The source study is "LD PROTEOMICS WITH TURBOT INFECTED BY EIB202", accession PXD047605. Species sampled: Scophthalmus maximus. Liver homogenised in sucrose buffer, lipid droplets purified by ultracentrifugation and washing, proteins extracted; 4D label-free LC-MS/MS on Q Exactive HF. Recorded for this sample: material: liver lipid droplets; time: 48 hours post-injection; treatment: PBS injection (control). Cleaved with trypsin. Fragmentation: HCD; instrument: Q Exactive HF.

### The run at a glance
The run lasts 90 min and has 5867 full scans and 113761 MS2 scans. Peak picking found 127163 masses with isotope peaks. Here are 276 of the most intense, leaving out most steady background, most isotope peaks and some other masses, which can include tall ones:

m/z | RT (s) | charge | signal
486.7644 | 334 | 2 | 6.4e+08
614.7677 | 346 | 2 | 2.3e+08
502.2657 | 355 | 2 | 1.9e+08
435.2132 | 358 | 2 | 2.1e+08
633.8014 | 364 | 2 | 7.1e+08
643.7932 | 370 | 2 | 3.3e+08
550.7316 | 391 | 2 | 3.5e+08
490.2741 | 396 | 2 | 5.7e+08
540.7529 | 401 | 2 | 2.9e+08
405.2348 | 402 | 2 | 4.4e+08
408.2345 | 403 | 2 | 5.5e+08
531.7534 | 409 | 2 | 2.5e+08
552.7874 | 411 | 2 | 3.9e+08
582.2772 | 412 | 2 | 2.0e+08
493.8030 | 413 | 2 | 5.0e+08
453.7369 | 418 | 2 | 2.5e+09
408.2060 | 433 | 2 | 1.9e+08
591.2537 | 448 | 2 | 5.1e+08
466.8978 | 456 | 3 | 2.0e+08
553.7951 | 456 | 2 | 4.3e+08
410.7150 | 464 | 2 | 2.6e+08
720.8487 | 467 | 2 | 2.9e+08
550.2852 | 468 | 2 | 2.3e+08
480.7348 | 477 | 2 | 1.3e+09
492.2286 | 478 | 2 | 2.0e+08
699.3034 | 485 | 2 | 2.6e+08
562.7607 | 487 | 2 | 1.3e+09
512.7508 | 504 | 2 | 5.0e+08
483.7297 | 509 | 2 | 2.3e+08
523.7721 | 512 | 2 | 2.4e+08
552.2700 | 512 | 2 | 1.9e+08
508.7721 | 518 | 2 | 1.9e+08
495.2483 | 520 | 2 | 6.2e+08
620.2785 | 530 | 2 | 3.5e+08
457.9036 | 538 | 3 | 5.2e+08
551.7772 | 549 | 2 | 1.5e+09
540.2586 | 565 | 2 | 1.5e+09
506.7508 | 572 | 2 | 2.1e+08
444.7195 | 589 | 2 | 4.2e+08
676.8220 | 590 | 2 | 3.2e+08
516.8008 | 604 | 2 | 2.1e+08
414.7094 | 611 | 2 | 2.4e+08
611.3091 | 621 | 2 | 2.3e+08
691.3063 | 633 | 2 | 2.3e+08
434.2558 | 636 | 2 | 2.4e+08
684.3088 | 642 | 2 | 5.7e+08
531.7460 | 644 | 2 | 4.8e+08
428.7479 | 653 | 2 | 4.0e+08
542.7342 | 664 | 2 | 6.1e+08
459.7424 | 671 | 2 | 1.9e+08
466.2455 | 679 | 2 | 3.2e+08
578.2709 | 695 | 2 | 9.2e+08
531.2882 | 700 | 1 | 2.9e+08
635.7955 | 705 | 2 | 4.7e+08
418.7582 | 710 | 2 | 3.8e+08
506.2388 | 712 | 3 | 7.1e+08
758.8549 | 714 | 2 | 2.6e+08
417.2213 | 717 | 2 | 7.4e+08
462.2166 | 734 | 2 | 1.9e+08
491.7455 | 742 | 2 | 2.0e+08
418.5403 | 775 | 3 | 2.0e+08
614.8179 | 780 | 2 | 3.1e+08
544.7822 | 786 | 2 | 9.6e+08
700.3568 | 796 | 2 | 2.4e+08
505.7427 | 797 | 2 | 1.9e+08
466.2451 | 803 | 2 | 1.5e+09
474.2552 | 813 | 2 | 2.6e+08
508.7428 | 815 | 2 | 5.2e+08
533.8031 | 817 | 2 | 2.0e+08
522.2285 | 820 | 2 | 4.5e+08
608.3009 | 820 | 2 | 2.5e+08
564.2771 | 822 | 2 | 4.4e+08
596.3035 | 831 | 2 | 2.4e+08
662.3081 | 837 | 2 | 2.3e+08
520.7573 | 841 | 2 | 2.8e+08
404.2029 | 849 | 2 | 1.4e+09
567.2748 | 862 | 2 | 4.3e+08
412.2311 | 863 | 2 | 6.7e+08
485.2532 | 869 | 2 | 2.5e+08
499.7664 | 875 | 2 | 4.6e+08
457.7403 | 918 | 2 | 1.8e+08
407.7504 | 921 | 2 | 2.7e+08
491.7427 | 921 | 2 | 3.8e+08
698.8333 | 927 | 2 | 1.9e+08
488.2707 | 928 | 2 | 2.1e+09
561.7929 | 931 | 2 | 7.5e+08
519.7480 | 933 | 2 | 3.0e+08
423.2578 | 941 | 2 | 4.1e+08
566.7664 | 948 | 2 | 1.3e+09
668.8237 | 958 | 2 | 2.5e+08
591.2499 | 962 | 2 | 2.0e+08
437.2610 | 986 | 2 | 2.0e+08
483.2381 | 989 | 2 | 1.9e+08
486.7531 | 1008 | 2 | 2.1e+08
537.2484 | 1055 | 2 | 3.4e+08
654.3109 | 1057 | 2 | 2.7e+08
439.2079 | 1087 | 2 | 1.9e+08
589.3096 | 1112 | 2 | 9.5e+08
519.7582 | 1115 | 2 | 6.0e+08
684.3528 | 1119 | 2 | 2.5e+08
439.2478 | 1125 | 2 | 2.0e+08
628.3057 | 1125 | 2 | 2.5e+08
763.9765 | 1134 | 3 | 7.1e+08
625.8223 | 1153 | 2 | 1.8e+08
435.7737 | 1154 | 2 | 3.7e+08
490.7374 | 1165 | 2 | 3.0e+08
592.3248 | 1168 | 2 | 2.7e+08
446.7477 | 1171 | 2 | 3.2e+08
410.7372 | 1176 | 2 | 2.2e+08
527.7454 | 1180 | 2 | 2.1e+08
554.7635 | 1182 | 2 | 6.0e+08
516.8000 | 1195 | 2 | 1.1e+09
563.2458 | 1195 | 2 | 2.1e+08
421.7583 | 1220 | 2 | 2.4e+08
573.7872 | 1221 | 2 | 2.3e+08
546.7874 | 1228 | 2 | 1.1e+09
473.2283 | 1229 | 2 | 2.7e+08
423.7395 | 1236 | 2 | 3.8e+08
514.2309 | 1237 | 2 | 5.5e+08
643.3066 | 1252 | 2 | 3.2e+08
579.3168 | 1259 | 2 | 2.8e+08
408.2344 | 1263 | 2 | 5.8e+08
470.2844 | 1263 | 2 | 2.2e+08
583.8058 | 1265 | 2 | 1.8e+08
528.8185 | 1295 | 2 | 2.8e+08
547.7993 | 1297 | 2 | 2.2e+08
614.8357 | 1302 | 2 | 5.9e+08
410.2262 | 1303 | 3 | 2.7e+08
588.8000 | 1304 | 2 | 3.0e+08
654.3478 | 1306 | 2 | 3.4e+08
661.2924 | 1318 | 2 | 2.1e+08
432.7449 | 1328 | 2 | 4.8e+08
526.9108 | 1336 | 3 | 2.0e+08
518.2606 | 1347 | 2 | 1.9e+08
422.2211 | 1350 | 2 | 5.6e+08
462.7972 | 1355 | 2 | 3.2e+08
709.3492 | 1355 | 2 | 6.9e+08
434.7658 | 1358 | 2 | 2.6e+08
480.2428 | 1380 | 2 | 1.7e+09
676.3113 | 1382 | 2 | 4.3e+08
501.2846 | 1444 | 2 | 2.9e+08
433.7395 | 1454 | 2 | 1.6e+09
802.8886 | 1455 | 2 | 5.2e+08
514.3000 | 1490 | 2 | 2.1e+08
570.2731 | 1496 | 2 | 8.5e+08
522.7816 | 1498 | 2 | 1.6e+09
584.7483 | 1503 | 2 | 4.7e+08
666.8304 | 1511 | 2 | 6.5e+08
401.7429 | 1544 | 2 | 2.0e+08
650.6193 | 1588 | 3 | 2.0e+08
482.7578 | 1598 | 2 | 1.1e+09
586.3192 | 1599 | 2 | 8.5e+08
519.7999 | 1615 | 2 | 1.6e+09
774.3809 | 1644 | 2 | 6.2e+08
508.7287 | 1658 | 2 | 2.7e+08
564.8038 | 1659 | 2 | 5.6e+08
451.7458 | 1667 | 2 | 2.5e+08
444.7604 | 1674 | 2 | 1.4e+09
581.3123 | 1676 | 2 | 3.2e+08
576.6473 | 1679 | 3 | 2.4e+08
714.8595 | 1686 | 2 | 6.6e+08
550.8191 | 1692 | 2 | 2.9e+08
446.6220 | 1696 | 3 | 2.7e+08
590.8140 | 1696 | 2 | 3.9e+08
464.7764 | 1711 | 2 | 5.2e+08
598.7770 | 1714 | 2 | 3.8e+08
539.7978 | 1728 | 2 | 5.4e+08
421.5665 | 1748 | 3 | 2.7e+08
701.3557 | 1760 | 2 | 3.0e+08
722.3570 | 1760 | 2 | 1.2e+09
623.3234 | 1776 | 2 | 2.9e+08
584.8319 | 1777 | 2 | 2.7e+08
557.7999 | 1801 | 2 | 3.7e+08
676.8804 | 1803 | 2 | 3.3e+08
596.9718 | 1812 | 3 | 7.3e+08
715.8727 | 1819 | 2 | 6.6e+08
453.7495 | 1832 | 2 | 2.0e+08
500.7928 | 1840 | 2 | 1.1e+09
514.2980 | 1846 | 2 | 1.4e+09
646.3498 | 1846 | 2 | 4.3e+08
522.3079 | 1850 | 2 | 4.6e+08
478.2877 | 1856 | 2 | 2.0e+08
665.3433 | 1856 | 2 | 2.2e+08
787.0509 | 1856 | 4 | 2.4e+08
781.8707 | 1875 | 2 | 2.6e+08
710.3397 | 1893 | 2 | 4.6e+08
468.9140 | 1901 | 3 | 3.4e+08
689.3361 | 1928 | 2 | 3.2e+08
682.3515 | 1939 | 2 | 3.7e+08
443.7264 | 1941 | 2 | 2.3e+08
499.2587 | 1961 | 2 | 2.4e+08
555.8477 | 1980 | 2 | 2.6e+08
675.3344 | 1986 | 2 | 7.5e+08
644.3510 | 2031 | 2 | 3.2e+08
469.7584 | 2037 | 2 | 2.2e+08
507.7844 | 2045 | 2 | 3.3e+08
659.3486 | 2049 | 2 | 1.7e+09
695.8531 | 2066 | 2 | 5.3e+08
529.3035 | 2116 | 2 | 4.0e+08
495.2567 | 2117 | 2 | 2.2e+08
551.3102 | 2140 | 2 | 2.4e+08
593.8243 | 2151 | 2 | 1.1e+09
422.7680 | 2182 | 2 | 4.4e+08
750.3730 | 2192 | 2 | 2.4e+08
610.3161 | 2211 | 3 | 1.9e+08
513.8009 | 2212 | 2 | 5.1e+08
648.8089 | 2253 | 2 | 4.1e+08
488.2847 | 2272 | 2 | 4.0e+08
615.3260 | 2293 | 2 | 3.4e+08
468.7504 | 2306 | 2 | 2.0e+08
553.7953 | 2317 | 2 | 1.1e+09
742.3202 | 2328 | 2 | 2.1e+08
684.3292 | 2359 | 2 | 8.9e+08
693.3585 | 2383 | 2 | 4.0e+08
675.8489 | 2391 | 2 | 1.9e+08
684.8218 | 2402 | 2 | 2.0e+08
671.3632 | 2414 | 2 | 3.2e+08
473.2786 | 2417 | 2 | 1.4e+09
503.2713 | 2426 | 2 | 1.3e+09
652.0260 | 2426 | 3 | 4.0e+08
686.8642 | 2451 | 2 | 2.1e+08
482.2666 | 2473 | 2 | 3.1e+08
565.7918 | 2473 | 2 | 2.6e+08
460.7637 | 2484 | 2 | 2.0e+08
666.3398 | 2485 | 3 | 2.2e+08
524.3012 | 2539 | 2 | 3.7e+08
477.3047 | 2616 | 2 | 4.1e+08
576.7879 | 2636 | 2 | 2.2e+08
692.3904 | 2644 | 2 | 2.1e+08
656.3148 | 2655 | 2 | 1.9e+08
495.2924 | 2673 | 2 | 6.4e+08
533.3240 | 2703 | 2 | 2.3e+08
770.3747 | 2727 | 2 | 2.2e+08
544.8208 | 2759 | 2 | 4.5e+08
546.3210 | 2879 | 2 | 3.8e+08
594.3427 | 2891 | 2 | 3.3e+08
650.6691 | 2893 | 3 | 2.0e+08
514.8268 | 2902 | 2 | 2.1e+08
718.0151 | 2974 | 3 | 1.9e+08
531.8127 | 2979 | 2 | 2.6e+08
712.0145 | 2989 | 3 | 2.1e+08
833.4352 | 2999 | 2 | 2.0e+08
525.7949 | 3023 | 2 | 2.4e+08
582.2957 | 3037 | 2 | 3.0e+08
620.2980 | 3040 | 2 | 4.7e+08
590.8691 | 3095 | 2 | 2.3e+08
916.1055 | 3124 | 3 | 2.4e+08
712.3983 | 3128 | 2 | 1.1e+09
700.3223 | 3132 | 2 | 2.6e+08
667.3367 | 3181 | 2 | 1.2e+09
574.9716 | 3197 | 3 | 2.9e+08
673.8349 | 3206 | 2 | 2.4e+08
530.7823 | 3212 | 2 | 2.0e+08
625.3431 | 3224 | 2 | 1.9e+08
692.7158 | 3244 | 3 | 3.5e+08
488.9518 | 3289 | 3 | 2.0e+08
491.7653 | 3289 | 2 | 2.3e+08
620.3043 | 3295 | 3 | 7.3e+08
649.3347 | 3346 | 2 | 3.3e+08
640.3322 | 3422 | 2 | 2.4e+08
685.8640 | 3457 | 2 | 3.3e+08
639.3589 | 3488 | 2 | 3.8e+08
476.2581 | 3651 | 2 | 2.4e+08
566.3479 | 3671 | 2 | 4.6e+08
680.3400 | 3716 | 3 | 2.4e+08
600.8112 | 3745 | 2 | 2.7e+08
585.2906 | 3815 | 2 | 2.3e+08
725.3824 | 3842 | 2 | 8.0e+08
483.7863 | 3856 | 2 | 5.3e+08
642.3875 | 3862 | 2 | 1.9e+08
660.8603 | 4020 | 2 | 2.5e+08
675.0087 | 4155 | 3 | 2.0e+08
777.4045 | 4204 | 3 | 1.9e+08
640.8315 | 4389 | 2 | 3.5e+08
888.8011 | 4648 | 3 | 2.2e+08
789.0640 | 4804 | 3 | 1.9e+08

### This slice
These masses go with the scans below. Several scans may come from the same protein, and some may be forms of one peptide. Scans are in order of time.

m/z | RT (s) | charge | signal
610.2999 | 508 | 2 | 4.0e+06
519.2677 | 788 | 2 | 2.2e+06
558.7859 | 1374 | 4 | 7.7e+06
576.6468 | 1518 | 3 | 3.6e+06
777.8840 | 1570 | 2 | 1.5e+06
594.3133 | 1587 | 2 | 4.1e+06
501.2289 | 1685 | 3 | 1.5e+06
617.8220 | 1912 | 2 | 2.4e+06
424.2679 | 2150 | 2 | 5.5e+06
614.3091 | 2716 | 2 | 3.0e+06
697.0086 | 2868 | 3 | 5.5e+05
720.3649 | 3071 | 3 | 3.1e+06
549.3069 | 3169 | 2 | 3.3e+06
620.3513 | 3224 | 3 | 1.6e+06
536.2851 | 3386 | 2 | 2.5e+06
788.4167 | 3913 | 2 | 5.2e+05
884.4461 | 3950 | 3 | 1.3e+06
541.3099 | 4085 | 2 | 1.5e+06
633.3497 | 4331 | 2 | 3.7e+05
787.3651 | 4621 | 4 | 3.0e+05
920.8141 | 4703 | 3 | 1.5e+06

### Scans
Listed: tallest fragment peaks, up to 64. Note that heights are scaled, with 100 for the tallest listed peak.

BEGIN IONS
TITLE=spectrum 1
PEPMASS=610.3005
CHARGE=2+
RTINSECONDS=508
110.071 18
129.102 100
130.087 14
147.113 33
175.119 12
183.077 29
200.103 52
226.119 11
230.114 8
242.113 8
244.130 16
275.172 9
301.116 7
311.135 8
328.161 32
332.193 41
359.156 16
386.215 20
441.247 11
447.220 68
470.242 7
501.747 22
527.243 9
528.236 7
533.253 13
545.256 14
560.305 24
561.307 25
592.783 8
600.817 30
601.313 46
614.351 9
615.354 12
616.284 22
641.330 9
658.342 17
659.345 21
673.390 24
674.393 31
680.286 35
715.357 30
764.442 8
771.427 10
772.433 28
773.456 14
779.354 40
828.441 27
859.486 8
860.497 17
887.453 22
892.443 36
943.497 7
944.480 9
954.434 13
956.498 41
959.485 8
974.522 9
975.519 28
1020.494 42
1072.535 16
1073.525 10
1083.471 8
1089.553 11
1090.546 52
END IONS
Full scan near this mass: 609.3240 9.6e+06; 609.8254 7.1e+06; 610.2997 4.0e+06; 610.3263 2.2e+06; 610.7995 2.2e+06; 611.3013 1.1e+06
Likeliest peptide: AQQLVM[Oxidation]M[Oxidation]PNR
Conf.: secure
Other contenders: none close
Protein: Pyridoxal-dependent decarboxylase domain-containing protein 1 (F2P81_014438, A0A6A4SIY3)
Assignments:
175.119: y1
386.215: y3
533.253: y4
680.286: y5
779.354: y6
892.443: y7
1020.494: y8
200.103: b2
328.161: b3
441.247: b4
616.284: y5-64
715.357: y6-64
828.441: y7-64
956.498: y8-64
183.077: b2-17
311.135: b3-17

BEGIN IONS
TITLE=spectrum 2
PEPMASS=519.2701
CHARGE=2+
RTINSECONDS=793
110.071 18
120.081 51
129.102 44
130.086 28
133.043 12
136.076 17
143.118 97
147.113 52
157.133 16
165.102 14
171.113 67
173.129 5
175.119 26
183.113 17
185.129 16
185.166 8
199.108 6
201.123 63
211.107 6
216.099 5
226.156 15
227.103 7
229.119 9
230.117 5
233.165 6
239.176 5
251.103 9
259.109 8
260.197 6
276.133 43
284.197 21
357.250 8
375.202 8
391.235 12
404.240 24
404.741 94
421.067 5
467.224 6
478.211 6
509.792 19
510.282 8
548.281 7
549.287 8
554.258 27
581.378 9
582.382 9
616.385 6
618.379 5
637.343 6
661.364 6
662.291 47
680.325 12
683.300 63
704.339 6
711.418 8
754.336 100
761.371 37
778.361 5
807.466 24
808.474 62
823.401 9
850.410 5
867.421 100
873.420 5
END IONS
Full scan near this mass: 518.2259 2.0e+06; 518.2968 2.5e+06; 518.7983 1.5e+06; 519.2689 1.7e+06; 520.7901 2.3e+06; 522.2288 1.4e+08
Likeliest peptide: AVLAESYER
Conf.: probable
Other contenders: none close
Protein: Cytoplasmic aconitate hydratase (aco1, A0A8D3CFN7)
Assignments:
175.119: y1
467.224: y3
554.258: y4
683.300: y5
754.336: y6
867.421: y7
171.113: b2
284.197: b3
143.118: a2
136.076: immonium Y

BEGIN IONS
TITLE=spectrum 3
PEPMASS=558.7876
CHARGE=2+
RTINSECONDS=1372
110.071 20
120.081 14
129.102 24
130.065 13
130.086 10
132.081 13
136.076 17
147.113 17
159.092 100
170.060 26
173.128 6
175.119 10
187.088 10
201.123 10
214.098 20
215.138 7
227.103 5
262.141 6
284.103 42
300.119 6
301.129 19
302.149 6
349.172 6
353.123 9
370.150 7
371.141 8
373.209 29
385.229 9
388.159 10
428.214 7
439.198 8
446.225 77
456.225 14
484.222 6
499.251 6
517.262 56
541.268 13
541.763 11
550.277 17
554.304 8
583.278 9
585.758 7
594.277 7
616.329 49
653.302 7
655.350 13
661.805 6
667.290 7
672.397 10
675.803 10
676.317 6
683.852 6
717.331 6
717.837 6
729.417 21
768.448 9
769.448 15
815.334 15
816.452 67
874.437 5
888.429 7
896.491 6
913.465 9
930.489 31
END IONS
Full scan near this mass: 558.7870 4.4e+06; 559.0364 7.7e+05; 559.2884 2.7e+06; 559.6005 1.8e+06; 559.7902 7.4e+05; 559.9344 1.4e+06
Likeliest peptide: WNSLVAPSDK
Conf.: secure
Other contenders: none close
Protein: Cytoplasmic aconitate hydratase (aco1, A0A8D3CFN7)
Assignments:
147.113: y1
262.141: y2
349.172: y3
446.225: y4
517.262: y5
616.329: y6
729.417: y7
816.452: y8
930.489: y9
301.129: b2
388.159: b3
129.102: y1-18
130.086: y1-17
428.214: y4-18
499.251: y5-18
913.465: y9-17
284.103: b2-17
370.150: b3-18
484.222: b4-17
550.277: prec-17^2
173.128: internal SL-28
201.123: internal SL
300.119: internal PSD
159.092: immonium W

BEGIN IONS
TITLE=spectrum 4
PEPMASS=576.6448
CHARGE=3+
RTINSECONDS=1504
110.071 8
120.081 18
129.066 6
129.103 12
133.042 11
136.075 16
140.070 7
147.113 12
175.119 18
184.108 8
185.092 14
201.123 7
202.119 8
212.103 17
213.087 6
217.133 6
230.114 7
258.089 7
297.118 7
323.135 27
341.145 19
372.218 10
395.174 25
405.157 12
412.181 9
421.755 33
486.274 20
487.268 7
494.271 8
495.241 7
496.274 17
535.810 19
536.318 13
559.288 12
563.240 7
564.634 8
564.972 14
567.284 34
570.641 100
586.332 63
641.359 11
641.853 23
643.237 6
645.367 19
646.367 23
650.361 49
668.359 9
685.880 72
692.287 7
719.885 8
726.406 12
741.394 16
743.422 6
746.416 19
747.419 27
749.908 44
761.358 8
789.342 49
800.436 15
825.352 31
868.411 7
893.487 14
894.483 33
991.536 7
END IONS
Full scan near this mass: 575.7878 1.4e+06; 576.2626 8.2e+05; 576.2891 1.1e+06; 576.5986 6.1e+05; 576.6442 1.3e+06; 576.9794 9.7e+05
Likeliest peptide: QTQAQTVEVPFRPAR
Conf.: secure
Other contenders: none close
Protein: Cytoplasmic aconitate hydratase (aco1, A0A8D3CFN7)
Assignments:
175.119: y1
372.218: y6^2
421.755: y7^2
486.274: y8^2
535.810: y9^2
586.332: y10^2
650.361: y11^2
685.880: y12^2
749.908: y13^2
800.436: y14^2
230.114: b2
726.406: y6-17
641.359: y11-18^2
641.853: y11-17^2
741.394: y13-17^2
212.103: b2-18
213.087: b2-17
341.145: b3-17
412.181: b4-17
868.411: b8-18
202.119: a2
570.641: prec-18^3
201.123: internal TV
120.081: immonium F
Likely co-fragmented peptide: C[Carbamidomethyl]PFTGNVSIR/2 at m/z 575.79, with b2 258.089, b3 405.157, y6 645.367, y7 746.416, y8 893.487

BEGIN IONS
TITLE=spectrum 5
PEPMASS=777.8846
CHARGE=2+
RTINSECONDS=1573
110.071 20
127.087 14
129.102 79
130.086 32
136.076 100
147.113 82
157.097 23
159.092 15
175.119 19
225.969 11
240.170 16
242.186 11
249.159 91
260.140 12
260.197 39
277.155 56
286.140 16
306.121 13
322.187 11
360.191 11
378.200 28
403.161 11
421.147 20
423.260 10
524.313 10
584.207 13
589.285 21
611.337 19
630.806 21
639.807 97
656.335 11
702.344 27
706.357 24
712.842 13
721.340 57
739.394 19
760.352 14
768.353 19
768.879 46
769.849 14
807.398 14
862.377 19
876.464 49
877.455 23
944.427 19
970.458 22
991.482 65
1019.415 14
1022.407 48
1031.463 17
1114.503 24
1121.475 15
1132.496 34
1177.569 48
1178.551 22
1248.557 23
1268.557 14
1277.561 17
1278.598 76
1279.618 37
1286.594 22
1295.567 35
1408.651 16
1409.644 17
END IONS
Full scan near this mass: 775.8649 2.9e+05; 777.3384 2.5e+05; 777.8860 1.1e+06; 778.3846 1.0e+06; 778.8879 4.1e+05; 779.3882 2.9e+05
Likeliest peptide: LYTWDHQSTYIK
Conf.: secure
Other contenders: none close
Protein: Cytoplasmic aconitate hydratase (aco1, A0A8D3CFN7)
Assignments:
147.113: y1
260.197: y2
423.260: y3
524.313: y4
611.337: y5
739.394: y6
876.464: y7
991.482: y8
1177.569: y9
589.285: y9^2
1278.598: y10
639.807: y10^2
721.340: y11^2
277.155: b2
378.200: b3
944.427: b7
1031.463: b8
1132.496: b9
1295.567: b10
1408.651: b11
129.102: y1-18
130.086: y1-17
242.186: y2-18
630.806: y10-18^2
360.191: b3-18
1114.503: b9-18
1277.561: b10-18
249.159: a2
768.879: prec-18^2
403.161: internal TWD
110.071: immonium H
136.076: immonium Y
159.092: immonium W
1409.644: b11 isotope

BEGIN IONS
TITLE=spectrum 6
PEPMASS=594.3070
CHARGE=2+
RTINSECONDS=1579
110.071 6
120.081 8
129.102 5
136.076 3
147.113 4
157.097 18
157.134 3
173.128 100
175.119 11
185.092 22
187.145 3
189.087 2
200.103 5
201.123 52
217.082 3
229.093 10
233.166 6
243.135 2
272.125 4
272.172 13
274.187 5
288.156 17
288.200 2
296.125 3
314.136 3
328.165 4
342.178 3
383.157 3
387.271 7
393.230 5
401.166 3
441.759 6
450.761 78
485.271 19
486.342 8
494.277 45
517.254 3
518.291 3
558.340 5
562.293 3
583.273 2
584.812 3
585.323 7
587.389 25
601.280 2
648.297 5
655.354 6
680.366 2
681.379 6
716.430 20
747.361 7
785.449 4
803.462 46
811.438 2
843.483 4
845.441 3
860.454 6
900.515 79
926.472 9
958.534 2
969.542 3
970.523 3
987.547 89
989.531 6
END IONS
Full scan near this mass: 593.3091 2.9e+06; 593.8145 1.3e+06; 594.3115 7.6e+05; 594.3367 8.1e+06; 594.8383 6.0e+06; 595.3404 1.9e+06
Relative to scan 1, this peptide measures about 31.99 Da lighter. Shared peaks include that scan's b2, b3 and y1. Moved by the same mass: scan 1's y5 to 648.297, y6 to 747.361, y7 to 860.454.
Likeliest peptide: AQQLVMMPNR
Conf.: probable
Other contenders: none close
Protein: Pyridoxal-dependent decarboxylase domain-containing protein 1 (F2P81_014438, A0A6A4SIY3)
Assignments:
175.119: y1
517.254: y4
648.297: y5
747.361: y6
860.454: y7
200.103: b2
328.165: b3
Likely co-fragmented peptide: SISPSETVIVR/2 at m/z 594.33, with b2 201.123, y2 274.187, b3 288.156, y3 387.271, y4 486.342, y5 587.389, b6 601.280, y6 716.430, y7 803.462, y8 900.515, y9 987.547

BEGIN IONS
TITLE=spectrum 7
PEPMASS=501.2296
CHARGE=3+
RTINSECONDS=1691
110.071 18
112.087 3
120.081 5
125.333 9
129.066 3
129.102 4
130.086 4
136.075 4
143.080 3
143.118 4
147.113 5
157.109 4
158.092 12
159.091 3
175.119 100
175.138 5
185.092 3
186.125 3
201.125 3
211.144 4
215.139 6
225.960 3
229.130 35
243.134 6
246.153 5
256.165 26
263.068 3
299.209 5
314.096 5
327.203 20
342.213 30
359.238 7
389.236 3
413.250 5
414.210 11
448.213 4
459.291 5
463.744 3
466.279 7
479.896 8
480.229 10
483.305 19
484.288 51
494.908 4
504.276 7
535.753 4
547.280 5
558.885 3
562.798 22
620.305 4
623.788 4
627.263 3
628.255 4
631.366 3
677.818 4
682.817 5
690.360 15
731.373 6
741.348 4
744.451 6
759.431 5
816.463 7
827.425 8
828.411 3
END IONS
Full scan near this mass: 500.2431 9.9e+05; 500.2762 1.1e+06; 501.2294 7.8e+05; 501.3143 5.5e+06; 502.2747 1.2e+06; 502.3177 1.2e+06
Likeliest peptide: M[Oxidation]DDPTVHWSLER
Conf.: secure
Other contenders: none close
Protein: Pyridoxal-dependent decarboxylase domain-containing protein 1 (F2P81_014438, A0A6A4SIY3)
Assignments:
175.119: y1
504.276: y4
690.360: y5
827.425: y6
414.210: y6^2
463.744: y7^2
562.798: y9^2
620.305: y10^2
677.818: y11^2
263.068: b2
157.109: y1-18
158.092: y1-17
314.096: b3-64
479.896: prec-64^3
110.071: immonium H
112.087: immonium R-17
159.091: immonium W
480.229: prec-64^3 isotope

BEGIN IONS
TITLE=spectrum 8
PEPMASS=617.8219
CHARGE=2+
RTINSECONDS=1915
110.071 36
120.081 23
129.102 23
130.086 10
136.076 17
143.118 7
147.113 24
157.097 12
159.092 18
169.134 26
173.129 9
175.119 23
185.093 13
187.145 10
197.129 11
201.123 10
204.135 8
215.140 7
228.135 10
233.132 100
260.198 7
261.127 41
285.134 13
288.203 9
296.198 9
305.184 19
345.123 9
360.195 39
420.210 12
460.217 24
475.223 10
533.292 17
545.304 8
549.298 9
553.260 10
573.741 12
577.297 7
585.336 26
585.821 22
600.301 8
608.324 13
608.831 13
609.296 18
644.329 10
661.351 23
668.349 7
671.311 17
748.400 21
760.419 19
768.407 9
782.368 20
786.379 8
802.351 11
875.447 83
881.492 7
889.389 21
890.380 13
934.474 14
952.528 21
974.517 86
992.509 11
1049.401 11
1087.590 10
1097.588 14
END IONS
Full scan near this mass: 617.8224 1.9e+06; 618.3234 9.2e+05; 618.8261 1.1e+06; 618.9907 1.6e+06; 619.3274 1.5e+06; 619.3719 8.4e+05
Likeliest peptide: M[Oxidation]LVDVQLDTGK
Conf.: secure
Other contenders: none close
Protein: Cytoplasmic aconitate hydratase (aco1, A0A8D3CFN7)
Assignments:
147.113: y1
204.135: y2
305.184: y3
420.210: y4
533.292: y5
661.351: y6
760.419: y7
875.447: y8
974.517: y9
1087.590: y10
261.127: b2
360.195: b3
475.223: b4
129.102: y1-18
130.086: y1-17
644.329: y6-17
197.129: b2-64
296.198: b3-64
233.132: a2
585.821: prec-64^2
228.135: internal VQ

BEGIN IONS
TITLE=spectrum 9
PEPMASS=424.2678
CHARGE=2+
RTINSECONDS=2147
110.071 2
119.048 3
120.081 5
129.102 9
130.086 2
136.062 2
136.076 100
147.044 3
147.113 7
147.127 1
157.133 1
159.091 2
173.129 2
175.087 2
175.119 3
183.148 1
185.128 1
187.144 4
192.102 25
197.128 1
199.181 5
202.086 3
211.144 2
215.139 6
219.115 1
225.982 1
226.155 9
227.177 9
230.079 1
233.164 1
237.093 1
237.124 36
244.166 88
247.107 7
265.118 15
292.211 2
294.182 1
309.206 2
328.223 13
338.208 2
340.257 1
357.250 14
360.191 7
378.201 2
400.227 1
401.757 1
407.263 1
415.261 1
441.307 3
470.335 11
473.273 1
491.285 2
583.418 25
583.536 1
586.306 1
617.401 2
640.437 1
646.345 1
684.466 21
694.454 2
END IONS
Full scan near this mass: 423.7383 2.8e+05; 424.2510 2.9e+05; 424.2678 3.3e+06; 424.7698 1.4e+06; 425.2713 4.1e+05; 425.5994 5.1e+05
Likeliest peptide: YTIIIPK
Conf.: secure
Other contenders: none close
Protein: Cytoplasmic aconitate hydratase (aco1, A0A8D3CFN7)
Assignments:
147.113: y1
244.166: y2
357.250: y3
470.335: y4
583.418: y5
292.211: y5^2
684.466: y6
265.118: b2
378.201: b3
491.285: b4
129.102: y1-18
130.086: y1-17
226.155: y2-18
247.107: b2-18
360.191: b3-18
473.273: b4-18
237.124: a2
415.261: prec-18^2
183.148: internal IP-28
187.144: internal TI-28
197.128: internal TI-18
199.181: internal II-28
211.144: internal IP
215.139: internal TI
227.177: internal II
328.223: internal TII
340.257: internal III
441.307: internal TIII
136.076: immonium Y

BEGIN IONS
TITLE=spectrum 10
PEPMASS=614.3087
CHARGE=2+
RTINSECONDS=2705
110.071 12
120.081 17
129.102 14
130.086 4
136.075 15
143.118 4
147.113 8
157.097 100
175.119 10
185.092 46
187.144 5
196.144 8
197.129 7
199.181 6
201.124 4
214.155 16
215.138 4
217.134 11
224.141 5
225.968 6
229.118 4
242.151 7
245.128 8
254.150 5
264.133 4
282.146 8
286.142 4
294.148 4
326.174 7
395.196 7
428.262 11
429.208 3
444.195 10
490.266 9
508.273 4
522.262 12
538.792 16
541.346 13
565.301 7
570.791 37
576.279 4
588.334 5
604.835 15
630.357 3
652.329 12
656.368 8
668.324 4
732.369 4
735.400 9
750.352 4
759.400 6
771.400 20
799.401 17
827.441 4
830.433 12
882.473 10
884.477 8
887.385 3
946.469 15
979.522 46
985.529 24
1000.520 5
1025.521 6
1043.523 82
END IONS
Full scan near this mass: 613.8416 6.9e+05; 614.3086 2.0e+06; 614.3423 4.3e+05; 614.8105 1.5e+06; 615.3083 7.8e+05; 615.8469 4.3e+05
Likeliest peptide: SPPFFSGLTM[Oxidation]K
Conf.: secure
Other contenders: none close
Protein: Cytoplasmic aconitate hydratase (aco1, A0A8D3CFN7)
Assignments:
147.113: y1
294.148: y2
395.196: y3
508.273: y4
565.301: y5
652.329: y6
799.401: y7
946.469: y8
1043.523: y9
522.262: y9^2
570.791: y10^2
185.092: b2
282.146: b3
429.208: b4
576.279: b5
129.102: y1-18
130.086: y1-17
490.266: y4-18
588.334: y6-64
735.400: y7-64
882.473: y8-64
979.522: y9-64
1025.521: y9-18
538.792: y10-64^2
264.133: b3-18
157.097: a2
254.150: a3
187.144: internal LT-28
197.129: internal LT-18
215.138: internal LT
217.134: internal PF-28
245.128: internal PF
120.081: immonium F

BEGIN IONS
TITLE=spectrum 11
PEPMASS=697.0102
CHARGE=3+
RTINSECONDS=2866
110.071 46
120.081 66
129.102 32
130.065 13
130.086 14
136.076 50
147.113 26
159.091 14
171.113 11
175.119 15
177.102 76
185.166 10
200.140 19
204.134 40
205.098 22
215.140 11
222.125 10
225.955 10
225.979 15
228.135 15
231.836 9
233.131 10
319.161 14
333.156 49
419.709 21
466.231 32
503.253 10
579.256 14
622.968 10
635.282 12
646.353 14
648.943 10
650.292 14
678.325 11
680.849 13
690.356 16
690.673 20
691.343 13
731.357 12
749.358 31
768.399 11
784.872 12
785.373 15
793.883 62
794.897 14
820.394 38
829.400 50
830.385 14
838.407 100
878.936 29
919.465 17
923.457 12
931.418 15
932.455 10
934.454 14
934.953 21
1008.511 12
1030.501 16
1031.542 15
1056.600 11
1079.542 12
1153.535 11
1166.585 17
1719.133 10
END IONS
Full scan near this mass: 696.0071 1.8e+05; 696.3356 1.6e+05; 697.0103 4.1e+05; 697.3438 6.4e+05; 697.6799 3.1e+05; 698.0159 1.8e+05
Likeliest peptide: GFQVAPEGHSAAVPFQFN[Deamidated]GK
Conf.: secure
Other contenders: none close
Protein: Cytoplasmic aconitate hydratase (aco1, A0A8D3CFN7)
Assignments:
147.113: y1
204.134: y2
319.161: y3
466.231: y4
838.407: y7
419.709: y7^2
1008.511: y9
1079.542: y10
1166.585: y11
793.883: y15^2
829.400: y16^2
878.936: y17^2
205.098: b2
333.156: b3
503.253: b5
129.102: y1-18
130.086: y1-17
784.872: y15-18^2
785.373: y15-17^2
820.394: y16-18^2
934.454: b18-18^2
177.102: a2
691.343: prec-17^3
171.113: internal VA
200.140: internal QV-28
228.135: internal QV
579.256: internal PEGHSA
635.282: internal PFQFN[Deamidated]
110.071: immonium H
120.081: immonium F
934.953: b18-18^2 isotope

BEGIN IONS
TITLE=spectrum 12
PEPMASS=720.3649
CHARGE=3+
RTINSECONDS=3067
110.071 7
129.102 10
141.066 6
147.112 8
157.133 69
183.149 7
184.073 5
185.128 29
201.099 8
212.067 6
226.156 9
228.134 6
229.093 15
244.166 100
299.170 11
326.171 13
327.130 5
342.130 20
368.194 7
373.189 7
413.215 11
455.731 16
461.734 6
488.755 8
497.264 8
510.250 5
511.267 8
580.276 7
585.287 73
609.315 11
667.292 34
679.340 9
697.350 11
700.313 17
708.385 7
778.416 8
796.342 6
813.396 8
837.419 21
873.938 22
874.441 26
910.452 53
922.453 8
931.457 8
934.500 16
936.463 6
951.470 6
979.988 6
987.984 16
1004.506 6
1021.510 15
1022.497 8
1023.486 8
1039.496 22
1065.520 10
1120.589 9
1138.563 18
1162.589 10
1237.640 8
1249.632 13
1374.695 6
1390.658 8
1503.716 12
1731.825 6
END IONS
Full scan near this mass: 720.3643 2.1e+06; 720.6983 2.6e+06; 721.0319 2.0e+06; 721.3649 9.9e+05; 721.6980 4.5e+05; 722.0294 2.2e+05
Likeliest peptide: ALNNPFQHVVEPLDPEDPK
Conf.: secure
Other contenders: none close
Protein: Cytoplasmic aconitate hydratase (aco1, A0A8D3CFN7)
Assignments:
147.112: y1
244.166: y2
585.287: y5
700.313: y6
813.396: y7
910.452: y8
455.731: y8^2
1039.496: y9
1138.563: y10
1237.640: y11
1374.695: y12
873.938: y15^2
987.984: y17^2
185.128: b2
299.170: b3
413.215: b4
922.453: b8
461.734: b8^2
1021.510: b9
511.267: b9^2
1120.589: b10
1249.632: b11
129.102: y1-18
226.156: y2-18
679.340: y12-17^2
1004.506: b9-17
157.133: a2
201.099: internal NN-28
228.134: internal LN
229.093: internal NN
326.171: internal VEP
342.130: internal DPE
373.189: internal PFQ
510.250: internal PFQH
609.315: internal PFQHV
667.292: internal PLDPED
708.385: internal PFQHVV
110.071: immonium H
874.441: y15^2 isotope

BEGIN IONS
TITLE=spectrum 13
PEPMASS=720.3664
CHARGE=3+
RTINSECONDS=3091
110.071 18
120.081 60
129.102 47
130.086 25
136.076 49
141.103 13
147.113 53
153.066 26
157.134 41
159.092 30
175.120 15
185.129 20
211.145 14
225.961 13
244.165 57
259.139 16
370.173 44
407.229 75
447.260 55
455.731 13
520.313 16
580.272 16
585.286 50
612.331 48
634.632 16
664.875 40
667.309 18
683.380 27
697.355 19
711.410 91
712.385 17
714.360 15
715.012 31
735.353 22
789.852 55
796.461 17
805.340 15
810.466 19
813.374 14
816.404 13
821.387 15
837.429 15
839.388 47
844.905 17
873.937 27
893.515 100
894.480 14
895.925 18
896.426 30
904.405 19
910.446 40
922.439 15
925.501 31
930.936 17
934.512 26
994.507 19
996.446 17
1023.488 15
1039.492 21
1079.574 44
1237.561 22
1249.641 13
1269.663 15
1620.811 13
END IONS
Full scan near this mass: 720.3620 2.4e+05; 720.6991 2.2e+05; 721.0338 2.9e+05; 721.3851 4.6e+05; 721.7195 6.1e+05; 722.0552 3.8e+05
The same precursor as scan 12 and at about the same time. Shared peaks include that scan's b11, y1, y2, y5, y8, y8^2, y9 and y15^2.
Likeliest peptide: ALNNPFQHVVEPLDPEDPK
Conf.: probable
Other contenders: none close
Protein: Cytoplasmic aconitate hydratase (aco1, A0A8D3CFN7)
Assignments:
147.113: y1
244.165: y2
585.286: y5
910.446: y8
455.731: y8^2
1039.492: y9
873.937: y15^2
185.129: b2
922.439: b8
1249.641: b11
129.102: y1-18
130.086: y1-17
816.404: y14-18^2
157.134: a2
714.360: prec-18^3
110.071: immonium H
120.081: immonium F

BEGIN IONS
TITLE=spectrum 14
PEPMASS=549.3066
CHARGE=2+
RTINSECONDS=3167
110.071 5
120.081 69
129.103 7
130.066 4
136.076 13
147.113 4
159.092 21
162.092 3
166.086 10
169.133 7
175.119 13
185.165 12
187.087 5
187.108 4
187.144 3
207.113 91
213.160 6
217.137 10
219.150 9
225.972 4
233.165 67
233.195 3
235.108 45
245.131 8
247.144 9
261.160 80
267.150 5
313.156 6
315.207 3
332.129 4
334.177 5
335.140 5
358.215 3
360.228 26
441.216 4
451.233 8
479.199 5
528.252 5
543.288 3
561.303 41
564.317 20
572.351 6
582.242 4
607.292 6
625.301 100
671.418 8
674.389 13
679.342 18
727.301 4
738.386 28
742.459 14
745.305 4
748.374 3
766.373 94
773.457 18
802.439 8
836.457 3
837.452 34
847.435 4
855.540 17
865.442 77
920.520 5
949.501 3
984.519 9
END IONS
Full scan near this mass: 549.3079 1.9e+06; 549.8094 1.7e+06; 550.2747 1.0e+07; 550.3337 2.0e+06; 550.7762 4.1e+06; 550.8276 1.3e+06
Likeliest peptide: IFVIPSM[Oxidation]FK
Conf.: secure
Other contenders: none close
Protein: Cytoplasmic aconitate hydratase (aco1, A0A8D3CFN7)
Assignments:
147.113: y1
441.216: y3
528.252: y4
625.301: y5
313.156: y5^2
738.386: y6
837.452: y7
984.519: y8
261.160: b2
360.228: b3
129.103: y1-18
561.303: y5-64
607.292: y5-18
674.389: y6-64
773.457: y7-64
920.520: y8-64
233.165: a2
332.129: internal PSM[Oxidation]
479.199: internal PSM[Oxidation]F
120.081: immonium F

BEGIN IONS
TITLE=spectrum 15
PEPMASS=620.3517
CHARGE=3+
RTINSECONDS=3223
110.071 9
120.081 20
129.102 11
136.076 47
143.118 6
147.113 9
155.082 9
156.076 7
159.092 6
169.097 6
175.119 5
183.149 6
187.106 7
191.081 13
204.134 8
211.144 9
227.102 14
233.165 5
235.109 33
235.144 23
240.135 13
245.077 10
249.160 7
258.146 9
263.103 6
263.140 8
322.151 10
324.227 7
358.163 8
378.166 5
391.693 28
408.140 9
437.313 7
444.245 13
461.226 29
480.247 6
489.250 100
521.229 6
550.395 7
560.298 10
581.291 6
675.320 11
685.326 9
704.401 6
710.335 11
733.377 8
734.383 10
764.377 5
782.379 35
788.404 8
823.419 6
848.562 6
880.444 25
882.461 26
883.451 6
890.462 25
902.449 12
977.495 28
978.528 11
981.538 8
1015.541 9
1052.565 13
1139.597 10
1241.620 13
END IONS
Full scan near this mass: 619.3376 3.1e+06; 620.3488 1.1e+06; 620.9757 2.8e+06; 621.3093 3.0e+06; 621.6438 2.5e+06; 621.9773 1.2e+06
Likeliest peptide: LPLLLIANAGTPGAGHTDK
Conf.: probable
Other contenders: none close
Protein: Pyridoxal-dependent decarboxylase domain-containing protein 1 (F2P81_014438, A0A6A4SIY3)
Assignments:
147.113: y1
685.326: y7
782.379: y8
391.693: y8^2
211.144: b2
324.227: b3
437.313: b4
550.395: b5
848.562: b8
129.102: y1-18
183.149: a2
110.071: immonium H
Likely co-fragmented peptide: DFPGIETFEGK/2 at m/z 620.29, with y2 204.134, b2 263.103, y4 480.247, y5 581.291, y6 710.335, y7 823.419, y8 880.444, y9 977.495

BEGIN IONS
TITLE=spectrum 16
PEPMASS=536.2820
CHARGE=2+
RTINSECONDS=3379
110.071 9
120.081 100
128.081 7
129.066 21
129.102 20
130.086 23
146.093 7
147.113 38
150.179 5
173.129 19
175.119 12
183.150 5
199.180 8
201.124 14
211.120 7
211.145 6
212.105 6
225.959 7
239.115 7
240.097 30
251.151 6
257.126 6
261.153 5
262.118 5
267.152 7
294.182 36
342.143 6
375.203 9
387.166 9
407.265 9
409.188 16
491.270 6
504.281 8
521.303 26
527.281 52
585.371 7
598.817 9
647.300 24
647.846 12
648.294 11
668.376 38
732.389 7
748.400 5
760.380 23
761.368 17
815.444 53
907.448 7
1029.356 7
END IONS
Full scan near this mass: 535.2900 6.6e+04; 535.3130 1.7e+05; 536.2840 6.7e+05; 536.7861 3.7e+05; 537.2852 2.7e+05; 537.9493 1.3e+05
Likeliest peptide: QQFFNLFK
Conf.: probable
Other contenders: none close
Protein: Cytoplasmic aconitate hydratase (aco1, A0A8D3CFN7)
Assignments:
147.113: y1
294.182: y2
407.265: y3
521.303: y4
261.153: y4^2
668.376: y5
815.444: y6
257.126: b2
129.102: y1-18
130.086: y1-17
504.281: y4-17
239.115: b2-18
240.097: b2-17
387.166: b3-17
647.300: b5-18
760.380: b6-18
761.368: b6-17
907.448: b7-18
527.281: prec-18^2
262.118: internal FN
375.203: internal FNL
409.188: internal FFN
120.081: immonium F

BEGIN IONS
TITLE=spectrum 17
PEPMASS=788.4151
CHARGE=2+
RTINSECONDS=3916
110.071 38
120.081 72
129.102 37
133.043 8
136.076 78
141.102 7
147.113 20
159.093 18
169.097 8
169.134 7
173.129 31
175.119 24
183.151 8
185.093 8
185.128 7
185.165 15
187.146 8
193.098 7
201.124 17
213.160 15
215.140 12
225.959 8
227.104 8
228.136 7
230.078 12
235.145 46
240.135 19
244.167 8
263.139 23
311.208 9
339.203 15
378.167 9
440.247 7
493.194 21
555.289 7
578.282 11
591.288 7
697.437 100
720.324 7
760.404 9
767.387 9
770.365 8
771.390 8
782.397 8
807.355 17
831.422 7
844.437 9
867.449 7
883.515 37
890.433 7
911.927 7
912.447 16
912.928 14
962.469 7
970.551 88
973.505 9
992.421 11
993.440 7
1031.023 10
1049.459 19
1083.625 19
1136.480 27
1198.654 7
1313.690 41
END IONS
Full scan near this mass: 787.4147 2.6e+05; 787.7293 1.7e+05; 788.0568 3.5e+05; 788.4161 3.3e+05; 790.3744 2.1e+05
Likeliest peptide: YVDDISWPGLGVVR
Conf.: secure
Other contenders: none close
Protein: Pyridoxal-dependent decarboxylase domain-containing protein 1 (F2P81_014438, A0A6A4SIY3)
Assignments:
175.119: y1
697.437: y7
883.515: y8
970.551: y9
1083.625: y10
1198.654: y11
1313.690: y12
263.139: b2
378.167: b3
493.194: b4
235.145: a2
173.129: internal IS-28
201.124: internal IS
228.136: internal GLG
136.076: immonium Y
159.093: immonium W

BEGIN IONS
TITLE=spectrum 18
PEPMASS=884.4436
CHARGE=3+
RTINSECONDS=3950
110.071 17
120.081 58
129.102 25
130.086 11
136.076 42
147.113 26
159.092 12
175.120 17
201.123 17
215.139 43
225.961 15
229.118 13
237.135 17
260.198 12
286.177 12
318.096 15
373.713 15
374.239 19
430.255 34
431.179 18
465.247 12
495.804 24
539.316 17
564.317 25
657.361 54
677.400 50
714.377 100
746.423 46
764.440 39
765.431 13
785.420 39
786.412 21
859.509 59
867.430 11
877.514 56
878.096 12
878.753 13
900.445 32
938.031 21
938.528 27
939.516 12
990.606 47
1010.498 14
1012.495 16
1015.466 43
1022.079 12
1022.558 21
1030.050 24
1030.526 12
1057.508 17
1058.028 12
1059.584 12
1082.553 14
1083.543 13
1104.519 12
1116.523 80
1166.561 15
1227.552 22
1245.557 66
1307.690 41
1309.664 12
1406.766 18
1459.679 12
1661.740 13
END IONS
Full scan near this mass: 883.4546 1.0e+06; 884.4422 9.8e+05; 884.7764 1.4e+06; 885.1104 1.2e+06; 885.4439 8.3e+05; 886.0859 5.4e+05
Likeliest peptide: HVVEVLSLLSDDVETDDAGPGENLK
Conf.: secure
Other contenders: none close
Protein: Pyridoxal-dependent decarboxylase domain-containing protein 1 (F2P81_014438, A0A6A4SIY3)
Assignments:
147.113: y1
260.198: y2
374.239: y3
657.361: y6
714.377: y7
785.420: y8
900.445: y9
1015.466: y10
1116.523: y11
1245.557: y12
1459.679: y14
1661.740: y16
237.135: b2
465.247: b4
564.317: b5
677.400: b6
764.440: b7
877.514: b8
990.606: b9
495.804: b9^2
539.316: b10^2
1307.690: b12
1406.766: b13
129.102: y1-18
130.086: y1-17
1227.552: y12-18
746.423: b7-18
373.713: b7-18^2
859.509: b8-18
430.255: b8-18^2
867.430: b16-18^2
878.753: prec-17^3
201.123: internal LS
229.118: internal VE
318.096: internal SDD
431.179: internal LSDD
110.071: immonium H

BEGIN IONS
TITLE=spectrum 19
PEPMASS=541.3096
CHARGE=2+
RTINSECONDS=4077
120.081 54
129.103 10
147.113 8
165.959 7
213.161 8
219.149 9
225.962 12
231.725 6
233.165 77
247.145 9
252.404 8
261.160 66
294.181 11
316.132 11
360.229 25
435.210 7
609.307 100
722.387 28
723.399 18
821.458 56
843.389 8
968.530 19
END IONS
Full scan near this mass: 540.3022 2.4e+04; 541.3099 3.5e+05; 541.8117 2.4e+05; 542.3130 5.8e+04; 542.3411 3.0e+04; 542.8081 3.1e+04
Relative to scan 14, this peptide measures about 15.99 Da lighter. Recurring here: that scan's b2, b3 and y1. Moved by the same mass: scan 14's y5 to 609.307, y6 to 722.387, y7 to 821.458, y8 to 968.530.
Likeliest peptide: IFVIPSMFK
Conf.: secure
Other contenders: none close
Protein: Cytoplasmic aconitate hydratase (aco1, A0A8D3CFN7)
Assignments:
147.113: y1
294.181: y2
609.307: y5
722.387: y6
821.458: y7
968.530: y8
261.160: b2
360.229: b3
129.103: y1-18
233.165: a2
213.161: internal VI
219.149: internal FV-28
247.145: internal FV
316.132: internal PSM
120.081: immonium F

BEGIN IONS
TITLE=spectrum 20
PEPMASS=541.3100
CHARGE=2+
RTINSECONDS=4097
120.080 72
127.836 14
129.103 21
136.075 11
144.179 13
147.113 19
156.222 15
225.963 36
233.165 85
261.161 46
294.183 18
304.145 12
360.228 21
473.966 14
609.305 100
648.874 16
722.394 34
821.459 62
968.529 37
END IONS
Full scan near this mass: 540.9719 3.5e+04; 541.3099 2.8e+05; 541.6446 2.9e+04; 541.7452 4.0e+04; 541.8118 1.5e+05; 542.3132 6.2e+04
The same precursor as scan 19 and at about the same time. The peaks in common include that scan's b2, b3, y1, y2, y5, y6, y7 and y8.
Likeliest peptide: IFVIPSMFK
Conf.: secure
Other contenders: none close
Protein: Cytoplasmic aconitate hydratase (aco1, A0A8D3CFN7)
Assignments:
147.113: y1
294.183: y2
609.305: y5
722.394: y6
821.459: y7
968.529: y8
261.161: b2
360.228: b3
129.103: y1-18
233.165: a2
120.080: immonium F

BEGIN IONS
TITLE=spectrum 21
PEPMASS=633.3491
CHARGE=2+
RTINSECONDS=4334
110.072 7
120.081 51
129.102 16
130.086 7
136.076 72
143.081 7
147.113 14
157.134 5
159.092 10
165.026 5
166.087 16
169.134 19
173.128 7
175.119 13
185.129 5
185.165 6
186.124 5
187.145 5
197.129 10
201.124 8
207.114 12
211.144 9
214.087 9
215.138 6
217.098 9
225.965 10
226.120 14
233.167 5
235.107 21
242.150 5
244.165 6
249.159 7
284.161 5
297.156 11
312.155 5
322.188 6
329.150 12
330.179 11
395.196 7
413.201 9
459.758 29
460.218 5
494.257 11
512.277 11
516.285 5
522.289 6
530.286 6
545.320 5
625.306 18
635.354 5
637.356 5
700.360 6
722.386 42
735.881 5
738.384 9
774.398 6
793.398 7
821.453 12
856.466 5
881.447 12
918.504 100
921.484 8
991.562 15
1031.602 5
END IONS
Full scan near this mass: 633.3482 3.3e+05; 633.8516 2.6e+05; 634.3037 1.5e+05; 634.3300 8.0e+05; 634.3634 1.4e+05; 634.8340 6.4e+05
Likeliest peptide: FSLPVSLAEFR
Conf.: secure
Other contenders: none close
Protein: GATOR complex protein NPRL3 (NPRL3, A0A8D2ZUM3)
Assignments:
175.119: y1
322.188: y2
635.354: y5
722.386: y6
821.453: y7
918.504: y8
459.758: y8^2
1031.602: y9
235.107: b2
217.098: b2-18
330.179: b3-18
207.114: a2
284.161: internal PVS
120.081: immonium F

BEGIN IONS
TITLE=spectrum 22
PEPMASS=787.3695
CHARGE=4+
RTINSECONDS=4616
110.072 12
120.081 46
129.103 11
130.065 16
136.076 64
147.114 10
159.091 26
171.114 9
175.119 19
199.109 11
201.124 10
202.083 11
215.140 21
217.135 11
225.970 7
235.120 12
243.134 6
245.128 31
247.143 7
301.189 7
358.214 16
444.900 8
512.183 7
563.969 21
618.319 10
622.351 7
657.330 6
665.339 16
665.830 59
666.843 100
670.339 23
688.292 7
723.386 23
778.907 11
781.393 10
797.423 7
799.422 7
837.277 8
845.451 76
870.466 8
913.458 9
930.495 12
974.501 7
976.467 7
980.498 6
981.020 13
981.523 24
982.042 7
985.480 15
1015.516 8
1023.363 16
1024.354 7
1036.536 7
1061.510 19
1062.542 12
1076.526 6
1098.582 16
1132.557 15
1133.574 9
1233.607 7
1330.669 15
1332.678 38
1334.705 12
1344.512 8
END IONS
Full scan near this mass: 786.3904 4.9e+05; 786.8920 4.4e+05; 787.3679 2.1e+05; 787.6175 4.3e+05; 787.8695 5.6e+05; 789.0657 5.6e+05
Likeliest peptide: EPTDM[Oxidation]C[Carbamidomethyl]SWYTGLPFIPHLDSLPHFNR
Conf.: secure
Other contenders: none close
Protein: Pyridoxal-dependent decarboxylase domain-containing protein 1 (F2P81_014438, A0A6A4SIY3)
Assignments:
175.119: y1
670.339: y5
870.466: y7
985.480: y8
1098.582: y9
618.319: y10^2
1332.678: y11
666.843: y11^2
444.900: y11^3
723.386: y12^2
845.451: y14^2
563.969: y14^3
930.495: y16^2
981.020: y17^2
1062.542: y18^2
837.277: b7
1023.363: b8
1344.512: b11
199.109: a2
171.114: internal GL
201.124: internal SL
217.135: internal PF-28
235.120: internal PH
245.128: internal PF
358.214: internal LPF
110.072: immonium H
120.081: immonium F
136.076: immonium Y
159.091: immonium W
981.523: y17^2 isotope

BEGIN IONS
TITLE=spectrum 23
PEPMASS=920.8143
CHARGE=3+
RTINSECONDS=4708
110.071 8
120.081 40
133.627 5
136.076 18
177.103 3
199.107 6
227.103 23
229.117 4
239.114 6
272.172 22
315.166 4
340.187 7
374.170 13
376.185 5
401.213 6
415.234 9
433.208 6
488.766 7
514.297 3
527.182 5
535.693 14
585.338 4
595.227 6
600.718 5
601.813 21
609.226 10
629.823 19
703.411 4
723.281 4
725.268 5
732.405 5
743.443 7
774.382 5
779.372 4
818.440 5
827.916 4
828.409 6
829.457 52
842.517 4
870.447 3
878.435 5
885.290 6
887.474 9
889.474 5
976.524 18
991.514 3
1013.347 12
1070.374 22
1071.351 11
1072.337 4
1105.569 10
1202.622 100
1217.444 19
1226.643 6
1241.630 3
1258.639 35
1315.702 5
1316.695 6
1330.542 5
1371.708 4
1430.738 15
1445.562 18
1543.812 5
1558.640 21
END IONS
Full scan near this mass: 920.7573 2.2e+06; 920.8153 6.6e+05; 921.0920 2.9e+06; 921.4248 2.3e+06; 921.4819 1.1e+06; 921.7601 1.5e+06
Likeliest peptide: SNLVGM[Oxidation]GVIPLEYLPGNTADSLGLTGR
Conf.: probable
Other contenders: none close
Protein: Cytoplasmic aconitate hydratase (aco1, A0A8D3CFN7)
Assignments:
703.411: y7
818.440: y8
889.474: y9
1258.639: y13
629.823: y13^2
315.166: b3
774.382: b8
887.474: b9
1226.643: b12
401.213: y8-17^2
870.447: b9-17
136.076: immonium Y

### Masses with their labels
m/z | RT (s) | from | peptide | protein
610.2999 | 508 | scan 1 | AQQLVM[Oxidation]M[Oxidation]PNR | Pyridoxal-dependent decarboxylase domain-containing protein 1 (A0A6A4SIY3)
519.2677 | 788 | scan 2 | AVLAESYER | aco1
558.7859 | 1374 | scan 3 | WNSLVAPSDK | aco1
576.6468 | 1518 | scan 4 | QTQAQTVEVPFRPAR | aco1
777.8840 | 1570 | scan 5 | LYTWDHQSTYIK | aco1
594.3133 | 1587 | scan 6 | AQQLVMMPNR | Pyridoxal-dependent decarboxylase domain-containing protein 1 (A0A6A4SIY3)
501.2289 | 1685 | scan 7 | M[Oxidation]DDPTVHWSLER | Pyridoxal-dependent decarboxylase domain-containing protein 1 (A0A6A4SIY3)
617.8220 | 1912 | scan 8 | M[Oxidation]LVDVQLDTGK | aco1
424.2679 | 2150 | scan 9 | YTIIIPK | aco1
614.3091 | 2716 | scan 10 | SPPFFSGLTM[Oxidation]K | aco1
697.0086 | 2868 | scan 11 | GFQVAPEGHSAAVPFQFN[Deamidated]GK | aco1
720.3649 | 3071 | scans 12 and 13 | ALNNPFQHVVEPLDPEDPK | aco1
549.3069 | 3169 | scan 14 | IFVIPSM[Oxidation]FK | aco1
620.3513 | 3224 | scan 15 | LPLLLIANAGTPGAGHTDK | Pyridoxal-dependent decarboxylase domain-containing protein 1 (A0A6A4SIY3)
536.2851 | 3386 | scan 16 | QQFFNLFK | aco1
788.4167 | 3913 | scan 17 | YVDDISWPGLGVVR | Pyridoxal-dependent decarboxylase domain-containing protein 1 (A0A6A4SIY3)
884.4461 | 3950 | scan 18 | HVVEVLSLLSDDVETDDAGPGENLK | Pyridoxal-dependent decarboxylase domain-containing protein 1 (A0A6A4SIY3)
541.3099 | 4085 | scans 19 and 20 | IFVIPSMFK | aco1
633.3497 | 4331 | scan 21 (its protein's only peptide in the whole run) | FSLPVSLAEFR | NPRL3 (rests on one peptide)
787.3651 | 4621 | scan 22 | EPTDM[Oxidation]C[Carbamidomethyl]SWYTGLPFIPHLDSLPHFNR | Pyridoxal-dependent decarboxylase domain-containing protein 1 (A0A6A4SIY3)
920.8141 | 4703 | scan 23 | SNLVGM[Oxidation]GVIPLEYLPGNTADSLGLTGR | aco1

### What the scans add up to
- Scans 1, 6, 7, 15, 17, 18 and 22: 6 peptides of Pyridoxal-dependent decarboxylase domain-containing protein 1 (F2P81_014438, A0A6A4SIY3). These scans cover residues 663-681, 934-947, 1514-1525, 1563-1588 and 1621-1655 of its 1791 residues.
- Scans 2, 3, 4, 5, 8, 9, 10, 11, 12, 13, 14, 16, 19, 20 and 23: 12 peptides of Cytoplasmic aconitate hydratase (aco1, A0A8D3CFN7). These scans cover residues 6-32, 74-88, 407-426, 609-617, 630-662, 801-809, 813-839, 842-848 and 854-864 of its 897 residues.